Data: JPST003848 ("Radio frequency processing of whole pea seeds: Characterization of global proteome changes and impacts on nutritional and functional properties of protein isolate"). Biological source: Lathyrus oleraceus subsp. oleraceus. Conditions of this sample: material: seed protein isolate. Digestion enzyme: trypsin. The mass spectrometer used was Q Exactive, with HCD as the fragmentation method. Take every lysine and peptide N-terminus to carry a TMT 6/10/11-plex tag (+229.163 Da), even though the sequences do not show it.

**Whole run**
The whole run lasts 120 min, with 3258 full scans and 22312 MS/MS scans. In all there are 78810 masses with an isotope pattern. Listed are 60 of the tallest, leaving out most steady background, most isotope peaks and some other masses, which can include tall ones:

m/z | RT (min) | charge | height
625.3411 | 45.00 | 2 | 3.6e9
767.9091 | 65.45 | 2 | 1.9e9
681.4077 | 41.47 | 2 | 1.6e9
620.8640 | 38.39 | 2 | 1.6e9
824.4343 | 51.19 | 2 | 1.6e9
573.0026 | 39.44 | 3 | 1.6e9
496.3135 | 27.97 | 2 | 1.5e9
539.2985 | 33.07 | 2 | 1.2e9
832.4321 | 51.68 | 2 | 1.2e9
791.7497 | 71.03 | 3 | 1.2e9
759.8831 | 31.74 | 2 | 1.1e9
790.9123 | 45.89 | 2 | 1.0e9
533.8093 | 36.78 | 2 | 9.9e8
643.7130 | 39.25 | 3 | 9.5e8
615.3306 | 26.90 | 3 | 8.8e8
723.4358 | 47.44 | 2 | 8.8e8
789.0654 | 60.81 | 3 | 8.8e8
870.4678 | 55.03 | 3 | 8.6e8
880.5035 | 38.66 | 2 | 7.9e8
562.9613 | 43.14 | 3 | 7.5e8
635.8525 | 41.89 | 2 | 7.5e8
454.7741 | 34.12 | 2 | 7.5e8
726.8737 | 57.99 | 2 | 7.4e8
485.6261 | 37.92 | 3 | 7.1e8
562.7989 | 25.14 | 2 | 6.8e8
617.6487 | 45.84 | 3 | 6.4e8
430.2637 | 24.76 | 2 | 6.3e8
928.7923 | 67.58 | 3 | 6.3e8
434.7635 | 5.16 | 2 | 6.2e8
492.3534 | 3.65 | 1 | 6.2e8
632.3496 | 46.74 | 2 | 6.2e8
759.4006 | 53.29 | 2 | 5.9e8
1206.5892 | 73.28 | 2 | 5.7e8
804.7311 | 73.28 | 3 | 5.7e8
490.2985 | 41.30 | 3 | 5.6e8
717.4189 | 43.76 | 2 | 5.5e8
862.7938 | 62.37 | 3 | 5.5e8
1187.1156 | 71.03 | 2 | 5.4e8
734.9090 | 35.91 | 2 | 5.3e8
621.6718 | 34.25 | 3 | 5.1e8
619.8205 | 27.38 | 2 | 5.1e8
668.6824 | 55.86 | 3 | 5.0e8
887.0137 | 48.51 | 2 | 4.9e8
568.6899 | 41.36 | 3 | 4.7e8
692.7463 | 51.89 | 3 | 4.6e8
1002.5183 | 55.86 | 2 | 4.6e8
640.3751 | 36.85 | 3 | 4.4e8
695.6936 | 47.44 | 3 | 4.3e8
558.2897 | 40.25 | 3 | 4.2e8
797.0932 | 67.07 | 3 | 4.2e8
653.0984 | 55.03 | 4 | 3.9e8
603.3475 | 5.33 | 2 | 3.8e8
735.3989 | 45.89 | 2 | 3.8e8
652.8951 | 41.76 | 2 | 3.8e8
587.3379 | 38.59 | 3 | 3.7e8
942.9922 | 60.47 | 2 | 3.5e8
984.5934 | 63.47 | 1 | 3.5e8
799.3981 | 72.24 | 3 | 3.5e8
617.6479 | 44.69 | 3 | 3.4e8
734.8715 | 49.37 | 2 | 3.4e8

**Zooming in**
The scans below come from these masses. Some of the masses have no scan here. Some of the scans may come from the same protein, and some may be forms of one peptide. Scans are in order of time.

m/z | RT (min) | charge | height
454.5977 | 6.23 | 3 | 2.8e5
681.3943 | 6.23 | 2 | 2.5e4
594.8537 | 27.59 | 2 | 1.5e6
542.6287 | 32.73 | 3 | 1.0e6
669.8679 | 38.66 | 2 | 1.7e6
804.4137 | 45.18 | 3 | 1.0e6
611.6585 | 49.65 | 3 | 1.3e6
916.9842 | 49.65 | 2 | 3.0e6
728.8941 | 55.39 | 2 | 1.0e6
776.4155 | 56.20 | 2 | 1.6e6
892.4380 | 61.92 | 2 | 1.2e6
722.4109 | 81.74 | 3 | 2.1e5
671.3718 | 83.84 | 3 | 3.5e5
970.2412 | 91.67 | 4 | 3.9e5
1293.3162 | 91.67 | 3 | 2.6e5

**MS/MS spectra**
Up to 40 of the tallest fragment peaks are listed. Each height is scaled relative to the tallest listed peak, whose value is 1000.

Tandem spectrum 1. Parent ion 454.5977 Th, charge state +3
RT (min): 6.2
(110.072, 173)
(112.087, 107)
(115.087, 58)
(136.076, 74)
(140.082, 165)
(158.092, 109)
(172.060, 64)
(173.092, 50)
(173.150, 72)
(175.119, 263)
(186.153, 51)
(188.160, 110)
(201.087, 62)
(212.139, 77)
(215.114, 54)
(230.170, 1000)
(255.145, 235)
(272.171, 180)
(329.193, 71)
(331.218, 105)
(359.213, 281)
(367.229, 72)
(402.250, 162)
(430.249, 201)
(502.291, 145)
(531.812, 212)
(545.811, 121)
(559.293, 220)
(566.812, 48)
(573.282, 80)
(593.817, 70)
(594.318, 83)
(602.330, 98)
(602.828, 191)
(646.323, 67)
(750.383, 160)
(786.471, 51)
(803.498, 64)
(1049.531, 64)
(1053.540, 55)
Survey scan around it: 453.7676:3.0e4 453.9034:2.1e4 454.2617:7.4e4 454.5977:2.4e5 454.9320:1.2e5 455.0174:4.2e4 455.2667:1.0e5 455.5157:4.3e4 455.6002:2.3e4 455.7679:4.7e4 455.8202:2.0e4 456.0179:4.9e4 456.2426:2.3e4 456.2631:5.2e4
Putative peptide: EAESSKPR
Match confidence: 99%
Lower-ranked matches: none close
Protein: Coiled-coil domain-containing protein (KIW84_050018, A0A9D5ABG0)
Fragment annotation: 230.170 [tag ion] | 359.213 [b_1] | 175.119 [y_1] | 255.145 [y_2-NH3] | 559.293 [b_3] | 430.249 [b_2] | 272.171 [y_2] | 402.250 [y_5²⁺] | 502.291 [y_7²⁺] | 545.811 [b_6²⁺] | 158.092 [y_1-NH3] | 112.087 [Imm-R-NH3] | 331.218 [a_1] | 646.323 [b_4] | 803.498 [y_5] | 786.471 [y_5-NH3]

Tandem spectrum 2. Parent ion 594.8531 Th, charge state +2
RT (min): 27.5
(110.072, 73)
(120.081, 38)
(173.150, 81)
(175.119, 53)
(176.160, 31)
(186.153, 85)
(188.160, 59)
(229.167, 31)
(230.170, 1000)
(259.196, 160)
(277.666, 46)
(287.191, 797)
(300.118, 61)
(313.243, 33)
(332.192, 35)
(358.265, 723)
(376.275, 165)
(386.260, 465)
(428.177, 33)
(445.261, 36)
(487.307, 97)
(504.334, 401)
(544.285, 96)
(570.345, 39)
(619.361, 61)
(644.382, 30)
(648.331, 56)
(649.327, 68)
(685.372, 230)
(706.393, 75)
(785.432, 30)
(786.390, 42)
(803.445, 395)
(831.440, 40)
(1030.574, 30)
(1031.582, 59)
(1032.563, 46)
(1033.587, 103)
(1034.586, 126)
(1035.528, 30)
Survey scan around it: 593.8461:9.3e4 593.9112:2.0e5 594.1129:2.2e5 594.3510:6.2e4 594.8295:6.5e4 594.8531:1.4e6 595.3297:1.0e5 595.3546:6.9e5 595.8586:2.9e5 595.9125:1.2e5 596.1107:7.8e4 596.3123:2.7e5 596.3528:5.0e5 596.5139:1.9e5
Putative peptide: GVPSDQK
Match confidence: 99%
Lower-ranked matches: none close
Protein: glutathione transferase (KIW84_055426, A0A9D5AFS8)
Fragment annotation: 230.170 [tag ion] | 287.191 [b_1] | 358.265 [a_2] | 386.260 [b_2] | 504.334 [y_2] | 803.445 [y_5] | 685.372 [b_5] | 376.275 [y_1] | 259.196 [a_1] | 487.307 [y_2-NH3] | 706.393 [y_4] | 300.118 [int(PSD)] | 619.361 [y_3] | 570.345 [b_4] | 428.177 [int(PSDQ)] | 785.432 [y_5-H2O]

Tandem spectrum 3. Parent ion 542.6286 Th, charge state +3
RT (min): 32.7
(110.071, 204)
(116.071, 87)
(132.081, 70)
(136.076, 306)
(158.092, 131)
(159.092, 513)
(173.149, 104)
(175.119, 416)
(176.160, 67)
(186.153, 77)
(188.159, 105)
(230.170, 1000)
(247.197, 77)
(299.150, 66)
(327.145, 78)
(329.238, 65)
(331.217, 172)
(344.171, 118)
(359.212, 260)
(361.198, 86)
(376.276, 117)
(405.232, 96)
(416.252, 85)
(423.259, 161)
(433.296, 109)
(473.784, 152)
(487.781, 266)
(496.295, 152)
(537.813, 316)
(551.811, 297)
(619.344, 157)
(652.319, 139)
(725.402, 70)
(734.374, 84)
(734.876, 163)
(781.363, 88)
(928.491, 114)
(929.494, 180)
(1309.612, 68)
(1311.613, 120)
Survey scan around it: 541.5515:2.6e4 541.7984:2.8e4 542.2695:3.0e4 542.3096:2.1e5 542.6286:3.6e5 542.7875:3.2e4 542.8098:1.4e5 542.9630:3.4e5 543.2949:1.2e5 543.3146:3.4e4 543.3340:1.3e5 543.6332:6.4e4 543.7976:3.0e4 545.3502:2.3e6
Putative peptide: EKEEQYWR
Match confidence: 99%
Lower-ranked matches: none close
Protein: Coiled-coil domain-containing protein (KIW84_050018, A0A9D5ABG0)
Fragment annotation: 230.170 [tag ion] | 159.092 [Imm-W] | 175.119 [y_1] | 136.076 [Imm-Y] | 551.811 [b_5²⁺] | 487.781 [b_4²⁺] | 359.212 [b_1] | 331.217 [a_1] | 423.259 [b_3²⁺] | 652.319 [y_4] | 158.092 [y_1-NH3] | 344.171 [y_2-NH3] | 781.363 [y_5] | 361.198 [y_2]

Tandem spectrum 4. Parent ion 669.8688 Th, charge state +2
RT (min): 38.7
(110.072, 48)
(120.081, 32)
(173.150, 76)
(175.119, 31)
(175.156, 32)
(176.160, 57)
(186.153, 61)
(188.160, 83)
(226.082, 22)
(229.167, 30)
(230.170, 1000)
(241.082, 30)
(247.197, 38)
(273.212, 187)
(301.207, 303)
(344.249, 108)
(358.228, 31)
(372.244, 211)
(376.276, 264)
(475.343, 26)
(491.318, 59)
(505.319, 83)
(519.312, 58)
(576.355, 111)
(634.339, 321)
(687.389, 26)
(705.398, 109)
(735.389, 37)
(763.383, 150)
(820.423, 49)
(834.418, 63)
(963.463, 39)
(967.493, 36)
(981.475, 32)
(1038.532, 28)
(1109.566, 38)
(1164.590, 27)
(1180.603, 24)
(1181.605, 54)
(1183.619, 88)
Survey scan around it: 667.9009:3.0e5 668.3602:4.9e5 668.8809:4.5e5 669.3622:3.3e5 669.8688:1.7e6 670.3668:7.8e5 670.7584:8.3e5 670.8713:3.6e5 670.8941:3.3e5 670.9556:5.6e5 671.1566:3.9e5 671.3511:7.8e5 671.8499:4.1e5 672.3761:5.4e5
Putative peptide: AAFDEAEK
Match confidence: 99%
Lower-ranked matches: none close
Protein: Calreticulin (KIW84_064128, A0A9D4WAS3)
Fragment annotation: 230.170 [tag ion] | 634.339 [b_4] | 301.207 [b_1] | 376.276 [y_1] | 372.244 [b_2] | 273.212 [a_1] | 763.383 [b_5] | 576.355 [y_3] | 705.398 [y_4] | 344.249 [a_2] | 505.319 [y_2] | 834.418 [b_6] | 491.318 [a_3] | 519.312 [b_3] | 820.423 [y_5] | 963.463 [b_7] | 735.389 [a_5] | 967.493 [y_6] | 120.081 [Imm-F] | 1038.532 [y_7] | 687.389 [y_4-H2O]

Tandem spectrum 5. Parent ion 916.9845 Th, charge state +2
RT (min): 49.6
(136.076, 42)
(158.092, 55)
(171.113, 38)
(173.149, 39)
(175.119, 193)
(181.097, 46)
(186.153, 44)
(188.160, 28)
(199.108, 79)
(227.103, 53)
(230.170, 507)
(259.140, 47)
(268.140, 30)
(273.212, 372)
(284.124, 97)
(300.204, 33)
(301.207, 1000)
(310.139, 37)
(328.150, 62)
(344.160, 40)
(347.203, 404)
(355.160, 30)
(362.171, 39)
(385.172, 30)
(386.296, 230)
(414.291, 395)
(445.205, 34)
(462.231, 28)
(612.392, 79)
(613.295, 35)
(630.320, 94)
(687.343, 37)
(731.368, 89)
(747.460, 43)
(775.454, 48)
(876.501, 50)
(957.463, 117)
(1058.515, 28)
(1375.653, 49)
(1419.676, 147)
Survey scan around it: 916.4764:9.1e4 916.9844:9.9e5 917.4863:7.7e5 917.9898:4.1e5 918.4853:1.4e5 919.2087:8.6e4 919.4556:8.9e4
Putative peptide: ALPTYTPETPADATR
Match confidence: 99%
Lower-ranked matches: none close
Protein: transketolase (KIW84_066448, A0A9D4WI64)
Fragment annotation: 301.207 [b_1] | 230.170 [tag ion] | 347.203 [y_3] | 414.291 [b_2] | 273.212 [a_1] | 386.296 [a_2] | 175.119 [y_1] | 1419.676 [y_13] | 957.463 [y_9] | 284.124 [int(PAD)] | 630.320 [y_6] | 731.368 [y_7] | 199.108 [int(PT)] | 612.392 [b_4] | 328.150 [int(TPE)] | 158.092 [y_1-NH3] | 227.103 [int(PE)] | 876.501 [b_6] | 775.454 [b_5] | 259.140 [y_2-NH3] | 181.097 [int(PT-H2O)] | 747.460 [a_5] | 136.076 [Imm-Y] | 344.160 [int(PTY-H2O)] | 362.171 [int(PTY)] | 171.113 [int(PT-CO)] | 310.139 [int(TPE-H2O)] | 613.295 [y_6-NH3] | 445.205 [y_4-NH3] | 355.160 [int(PADA)] | 385.172 [int(TPAD)] | 1058.515 [y_10] | 462.231 [y_4]

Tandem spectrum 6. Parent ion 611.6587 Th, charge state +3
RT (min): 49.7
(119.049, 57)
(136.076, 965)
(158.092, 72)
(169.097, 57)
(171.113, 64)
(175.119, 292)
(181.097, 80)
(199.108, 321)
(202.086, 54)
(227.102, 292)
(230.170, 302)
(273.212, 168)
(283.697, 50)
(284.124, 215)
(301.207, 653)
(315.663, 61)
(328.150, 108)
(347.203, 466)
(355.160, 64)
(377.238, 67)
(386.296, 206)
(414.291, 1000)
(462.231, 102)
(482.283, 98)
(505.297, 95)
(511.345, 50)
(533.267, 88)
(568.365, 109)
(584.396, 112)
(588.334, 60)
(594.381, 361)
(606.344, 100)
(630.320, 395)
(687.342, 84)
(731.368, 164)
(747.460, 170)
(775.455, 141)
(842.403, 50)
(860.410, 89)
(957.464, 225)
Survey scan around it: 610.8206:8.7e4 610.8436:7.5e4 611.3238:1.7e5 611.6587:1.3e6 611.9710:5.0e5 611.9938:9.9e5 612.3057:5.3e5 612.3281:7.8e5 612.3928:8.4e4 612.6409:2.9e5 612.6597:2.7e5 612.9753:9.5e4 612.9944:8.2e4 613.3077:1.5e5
The same neutral mass as scan 5, in a different charge state and at about the same time. The peaks in common include that scan's b_2, b_5, y_1, y_3, y_4, y_6, y_7 and y_9.
Putative peptide: ALPTYTPETPADATR
Match confidence: 99%
Lower-ranked matches: none close
Protein: transketolase (KIW84_066448, A0A9D4WI64)
Fragment annotation: 414.291 [b_2] | 136.076 [Imm-Y] | 301.207 [b_1] | 347.203 [y_3] | 630.320 [y_6] | 594.381 [b_4-H2O] | 199.108 [int(PT)] | 230.170 [tag ion] | 175.119 [y_1] | 227.102 [int(PE)] | 957.464 [y_9] | 284.124 [int(PAD)] | 386.296 [a_2] | 747.460 [a_5] | 273.212 [a_1] | 731.368 [y_7] | 775.455 [b_5] | 328.150 [int(TPE)] | 462.231 [y_4] | 860.410 [y_8] | 533.267 [y_5] | 181.097 [int(PT-H2O)] | 158.092 [y_1-NH3] | 355.160 [int(PADA)] | 171.113 [int(PT-CO)] | 315.663 [y_6²⁺] | 169.097 [int(PA)] | 511.345 [b_3] | 842.403 [y_8-H2O]

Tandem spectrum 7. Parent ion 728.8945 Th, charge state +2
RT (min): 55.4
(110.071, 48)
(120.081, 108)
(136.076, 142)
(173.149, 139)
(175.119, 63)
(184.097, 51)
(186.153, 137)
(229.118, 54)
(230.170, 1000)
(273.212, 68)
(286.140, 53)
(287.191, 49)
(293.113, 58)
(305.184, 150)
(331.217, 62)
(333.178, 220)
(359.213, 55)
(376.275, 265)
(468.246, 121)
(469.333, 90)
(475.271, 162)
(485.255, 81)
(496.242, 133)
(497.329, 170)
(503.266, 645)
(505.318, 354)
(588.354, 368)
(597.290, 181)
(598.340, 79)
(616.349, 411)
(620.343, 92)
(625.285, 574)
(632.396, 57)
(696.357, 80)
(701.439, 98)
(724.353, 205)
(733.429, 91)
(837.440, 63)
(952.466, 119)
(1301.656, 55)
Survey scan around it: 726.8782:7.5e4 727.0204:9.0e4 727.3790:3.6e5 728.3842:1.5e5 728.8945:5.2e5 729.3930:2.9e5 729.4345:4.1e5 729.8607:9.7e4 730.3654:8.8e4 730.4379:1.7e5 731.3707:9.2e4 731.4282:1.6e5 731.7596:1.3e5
Putative peptide: CYEVIDEK
Match confidence: 99%
Lower-ranked matches: none close
Protein: Reticulon-like protein (KIW84_024830, A0A9D5B868)
Fragment annotation: 230.170 [tag ion] | 625.285 [b_3] | 505.318 [y_2] | 376.275 [y_1] | 333.178 [b_1] | 724.353 [b_4] | 597.290 [a_3] | 305.184 [a_1] | 136.076 [Imm-Y] | 496.242 [b_2] | 468.246 [a_2] | 952.466 [b_6] | 620.343 [y_3] | 733.429 [y_4] | 696.357 [a_4] | 837.440 [b_5]

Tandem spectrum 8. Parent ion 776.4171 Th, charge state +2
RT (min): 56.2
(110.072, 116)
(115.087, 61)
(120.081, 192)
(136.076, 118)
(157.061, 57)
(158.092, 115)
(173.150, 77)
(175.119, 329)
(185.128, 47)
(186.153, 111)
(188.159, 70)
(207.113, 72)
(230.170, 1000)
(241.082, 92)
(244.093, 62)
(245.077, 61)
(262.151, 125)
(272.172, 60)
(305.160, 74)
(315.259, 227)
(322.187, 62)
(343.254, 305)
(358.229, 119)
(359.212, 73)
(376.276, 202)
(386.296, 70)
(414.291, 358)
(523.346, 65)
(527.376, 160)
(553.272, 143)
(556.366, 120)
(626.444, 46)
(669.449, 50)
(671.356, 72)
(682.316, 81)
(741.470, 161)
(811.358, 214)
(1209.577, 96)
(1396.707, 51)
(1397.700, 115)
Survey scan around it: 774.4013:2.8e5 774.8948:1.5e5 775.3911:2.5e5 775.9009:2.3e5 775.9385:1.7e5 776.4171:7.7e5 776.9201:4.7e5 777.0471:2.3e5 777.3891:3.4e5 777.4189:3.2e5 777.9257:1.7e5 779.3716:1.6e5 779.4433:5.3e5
Putative peptide: LAIVDEEGSSFR
Match confidence: 99%
Lower-ranked matches: none close
Protein: Soyasaponin III rhamnosyltransferase (KIW84_015765, A0A9D5H1C9)
Fragment annotation: 230.170 [tag ion] | 414.291 [b_2] | 175.119 [y_1] | 343.254 [b_1] | 315.259 [a_1] | 811.358 [y_7] | 120.081 [Imm-F] | 741.470 [b_5] | 527.376 [b_3] | 553.272 [y_5] | 158.092 [y_1-NH3] | 1209.577 [y_11] | 682.316 [y_6] | 305.160 [y_2-NH3] | 386.296 [a_2] | 322.187 [y_2] | 245.077 [int(DE)] | 185.128 [int(AI)] | 626.444 [b_4]

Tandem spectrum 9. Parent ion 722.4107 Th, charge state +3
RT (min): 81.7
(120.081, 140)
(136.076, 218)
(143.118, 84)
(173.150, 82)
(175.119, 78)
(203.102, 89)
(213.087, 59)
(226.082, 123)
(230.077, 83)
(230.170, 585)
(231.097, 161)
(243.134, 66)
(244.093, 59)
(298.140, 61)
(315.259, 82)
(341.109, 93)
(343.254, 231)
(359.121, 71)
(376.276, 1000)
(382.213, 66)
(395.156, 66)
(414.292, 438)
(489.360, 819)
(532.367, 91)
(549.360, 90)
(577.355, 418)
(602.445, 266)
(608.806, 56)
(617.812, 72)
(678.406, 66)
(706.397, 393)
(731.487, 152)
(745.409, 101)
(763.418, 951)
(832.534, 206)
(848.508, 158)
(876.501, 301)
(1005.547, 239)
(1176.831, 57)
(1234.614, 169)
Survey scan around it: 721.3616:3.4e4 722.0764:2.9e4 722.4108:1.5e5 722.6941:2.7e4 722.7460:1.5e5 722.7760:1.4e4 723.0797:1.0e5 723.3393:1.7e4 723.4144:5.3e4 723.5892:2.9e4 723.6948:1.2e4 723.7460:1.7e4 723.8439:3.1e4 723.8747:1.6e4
Putative peptide: LAYEGLENDVTEILK
Match confidence: 99%
Lower-ranked matches: none close
Protein: Soyasaponin III rhamnosyltransferase (KIW84_015765, A0A9D5H1C9)
Fragment annotation: 376.276 [y_1] | 763.418 [b_5] | 489.360 [y_2] | 230.170 [tag ion] | 414.292 [b_2] | 577.355 [b_3] | 706.397 [b_4] | 876.501 [b_6] | 602.445 [y_3] | 1005.547 [b_7] | 343.254 [b_1] | 136.076 [Imm-Y] | 832.534 [y_5] | 1234.614 [b_9] | 231.097 [int(TE)] | 848.508 [a_6] | 731.487 [y_4] | 226.082 [int(EN-H2O)] | 745.409 [b_5-H2O] | 341.109 [int(END-H2O)] | 549.360 [a_3] | 203.102 [int(TE-CO)] | 230.077 [int(ND)] | 315.259 [a_1] | 359.121 [int(END)] | 243.134 [int(LE)] | 678.406 [a_4] | 244.093 [int(EN)] | 213.087 [int(TE-H2O)]

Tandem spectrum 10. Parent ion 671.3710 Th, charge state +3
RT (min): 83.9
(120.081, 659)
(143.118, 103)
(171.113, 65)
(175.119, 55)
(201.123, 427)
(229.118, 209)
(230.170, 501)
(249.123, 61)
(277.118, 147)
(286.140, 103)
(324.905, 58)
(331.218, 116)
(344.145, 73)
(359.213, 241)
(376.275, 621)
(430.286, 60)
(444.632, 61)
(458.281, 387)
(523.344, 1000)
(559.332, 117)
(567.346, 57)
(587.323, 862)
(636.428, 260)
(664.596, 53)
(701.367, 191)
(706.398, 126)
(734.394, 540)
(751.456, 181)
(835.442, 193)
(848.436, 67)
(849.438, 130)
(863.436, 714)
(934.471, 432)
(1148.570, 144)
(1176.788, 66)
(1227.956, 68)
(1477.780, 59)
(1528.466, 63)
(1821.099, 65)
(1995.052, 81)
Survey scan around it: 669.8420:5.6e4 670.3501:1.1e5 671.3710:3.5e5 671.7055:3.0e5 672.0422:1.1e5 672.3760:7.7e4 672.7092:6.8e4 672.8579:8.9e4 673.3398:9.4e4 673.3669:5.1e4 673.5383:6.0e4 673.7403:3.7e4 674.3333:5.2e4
Putative peptide: EVEFEAVDIDIFK
Match confidence: 99%
Lower-ranked matches: none close
Protein: glutathione transferase (KIW84_055426, A0A9D5AFS8)
Fragment annotation: 523.344 [y_2] | 587.323 [b_3] | 863.436 [b_5] | 120.081 [Imm-F] | 376.275 [y_1] | 734.394 [b_4] | 230.170 [tag ion] | 934.471 [b_6] | 201.123 [int(VE-CO)] | 458.281 [b_2] | 636.428 [y_3] | 359.213 [b_1] | 229.118 [int(VE)] | 835.442 [a_5] | 751.456 [y_4] | 277.118 [int(EF)] | 1148.570 [b_8] | 706.398 [a_4] | 559.332 [a_3] | 331.218 [a_1] | 286.140 [int(AVD)] | 143.118 [int(AV-CO)] | 344.145 [int(DID)] | 171.113 [int(AV)] | 249.123 [int(EF-CO)] | 430.286 [a_2]

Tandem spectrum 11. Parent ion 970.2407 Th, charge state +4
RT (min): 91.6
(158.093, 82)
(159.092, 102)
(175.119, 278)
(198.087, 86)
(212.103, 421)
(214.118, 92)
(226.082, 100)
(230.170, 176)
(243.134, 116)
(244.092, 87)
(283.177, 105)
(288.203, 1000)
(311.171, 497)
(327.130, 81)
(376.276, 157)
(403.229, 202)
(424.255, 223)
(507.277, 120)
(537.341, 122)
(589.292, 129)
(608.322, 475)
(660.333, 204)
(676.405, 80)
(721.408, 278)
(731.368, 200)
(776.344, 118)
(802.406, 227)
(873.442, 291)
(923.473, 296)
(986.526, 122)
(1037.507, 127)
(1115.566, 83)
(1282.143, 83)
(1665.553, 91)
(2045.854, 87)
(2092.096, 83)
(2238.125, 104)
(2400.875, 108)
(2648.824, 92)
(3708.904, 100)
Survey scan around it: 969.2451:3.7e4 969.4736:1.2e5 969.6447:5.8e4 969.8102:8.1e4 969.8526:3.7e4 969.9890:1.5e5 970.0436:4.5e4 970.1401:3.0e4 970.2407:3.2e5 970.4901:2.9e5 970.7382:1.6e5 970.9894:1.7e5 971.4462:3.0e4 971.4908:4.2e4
Putative peptide: GGYTISDNSSNNEPNVILIGTGSELEIAAAAADDLR with an M+1 precursor
Match confidence: 85%
Lower-ranked matches: none close
Protein: transketolase (KIW84_066448, A0A9D4WI64)
Fragment annotation: 288.203 [y_2] | 311.171 [int(PNV)] | 608.322 [b_4] | 212.103 [int(PN)] | 923.473 [b_7] | 873.442 [y_9] | 175.119 [y_1] | 721.408 [b_5] | 802.406 [y_8] | 424.255 [int(PNVI)] | 660.333 [y_6] | 403.229 [y_3] | 731.368 [y_7] | 230.170 [tag ion] | 589.292 [y_5] | 1037.507 [b_8] | 537.341 [int(PNVIL)] | 986.526 [y_10] | 507.277 [b_3] | 243.134 [int(EL)] | 226.082 [int(NE-H2O)] | 214.118 [int(NV)] | 244.092 [int(NE)] | 1115.566 [y_11] | 158.093 [y_1-NH3]

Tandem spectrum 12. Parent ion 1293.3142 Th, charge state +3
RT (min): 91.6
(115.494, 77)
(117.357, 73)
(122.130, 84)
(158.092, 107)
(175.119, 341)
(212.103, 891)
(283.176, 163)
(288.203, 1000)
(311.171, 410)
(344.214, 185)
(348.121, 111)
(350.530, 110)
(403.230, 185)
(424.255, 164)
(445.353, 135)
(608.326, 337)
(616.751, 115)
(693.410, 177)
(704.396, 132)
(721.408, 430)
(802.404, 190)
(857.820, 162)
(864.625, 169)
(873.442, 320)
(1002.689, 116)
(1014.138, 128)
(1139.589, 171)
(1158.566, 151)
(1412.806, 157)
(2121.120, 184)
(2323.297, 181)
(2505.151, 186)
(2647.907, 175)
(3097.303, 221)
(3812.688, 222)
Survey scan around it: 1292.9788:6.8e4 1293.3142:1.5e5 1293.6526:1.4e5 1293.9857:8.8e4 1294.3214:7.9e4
Putative peptide: GGYTISDNSSNNEPNVILIGTGSELEIAAAAADDLR with an M+1 precursor
Match confidence: 25%
Lower-ranked matches: GGYTISDNSSNN[Deamidated]EPNVILIGTGSELEIAAAAADDLR - 10%; GGYTISDNSSNNEPN[Deamidated]VILIGTGSELEIAAAAADDLR - 10%; GGYTISDN[Deamidated]SSNNEPNVILIGTGSELEIAAAAADDLR - 5%
A deamidated peptide is hard to tell from a heavier isotope of the unmodified one.
Protein: transketolase (KIW84_066448, A0A9D4WI64), if the peptide is right
Fragment annotation, assuming the first: 288.203 [y_2] | 721.408 [b_5] | 311.171 [int(PNV)] | 175.119 [y_1] | 608.326 [b_4] | 873.442 [y_9] | 802.404 [y_8] | 403.230 [y_3] | 344.214 [b_2] | 693.410 [a_5] | 424.255 [int(PNVI)] | 158.092 [y_1-NH3]

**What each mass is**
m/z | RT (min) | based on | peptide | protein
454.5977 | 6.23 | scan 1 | EAESSKPR | Coiled-coil domain-containing protein (A0A9D5ABG0)
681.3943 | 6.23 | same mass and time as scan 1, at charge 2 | EAESSKPR | Coiled-coil domain-containing protein (A0A9D5ABG0)
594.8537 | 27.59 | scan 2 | GVPSDQK | glutathione transferase (A0A9D5AFS8)
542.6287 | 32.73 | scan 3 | EKEEQYWR | Coiled-coil domain-containing protein (A0A9D5ABG0)
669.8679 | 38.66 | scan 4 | AAFDEAEK | Calreticulin (A0A9D4WAS3)
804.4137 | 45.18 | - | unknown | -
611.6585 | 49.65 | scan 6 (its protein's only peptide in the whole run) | ALPTYTPETPADATR | transketolase (A0A9D4WI64) (rests on one peptide)
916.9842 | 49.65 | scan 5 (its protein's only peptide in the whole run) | ALPTYTPETPADATR | transketolase (A0A9D4WI64) (rests on one peptide)
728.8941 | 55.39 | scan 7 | CYEVIDEK | Reticulon-like protein (A0A9D5B868)
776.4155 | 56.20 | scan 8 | LAIVDEEGSSFR | Soyasaponin III rhamnosyltransferase (A0A9D5H1C9)
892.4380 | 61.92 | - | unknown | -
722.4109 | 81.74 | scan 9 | LAYEGLENDVTEILK | Soyasaponin III rhamnosyltransferase (A0A9D5H1C9)
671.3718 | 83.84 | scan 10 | EVEFEAVDIDIFK | glutathione transferase (A0A9D5AFS8)
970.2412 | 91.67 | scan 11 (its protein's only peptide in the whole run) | GGYTISDNSSNNEPNVILIGTGSELEIAAAAADDLR with an M+1 precursor | transketolase (A0A9D4WI64) (rests on one peptide)
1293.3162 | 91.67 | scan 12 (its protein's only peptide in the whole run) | GGYTISDNSSNNEPNVILIGTGSELEIAAAAADDLR with an M+1 precursor (only a guess) | transketolase (A0A9D4WI64), if the peptide is right (rests on one peptide)

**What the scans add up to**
- Scans 1 and 3: 2 peptides of Coiled-coil domain-containing protein (KIW84_050018, A0A9D5ABG0). These scans cover residues 32-47 of its 226 residues.
- Scans 2 and 10: 2 peptides of glutathione transferase (KIW84_055426, A0A9D5AFS8). These scans cover residues 24-36 and 114-120 of its 205 residues.
- Scans 5, 6 and 11: 2 peptides of transketolase (KIW84_066448, A0A9D4WI64). These scans cover residues 415-429 and 610-645 of its 739 residues. Scan 12 may belong here too.
- Scans 8 and 9: 2 peptides of Soyasaponin III rhamnosyltransferase (KIW84_015765, A0A9D5H1C9). These scans cover residues 107-121 and 431-442 of its 481 residues.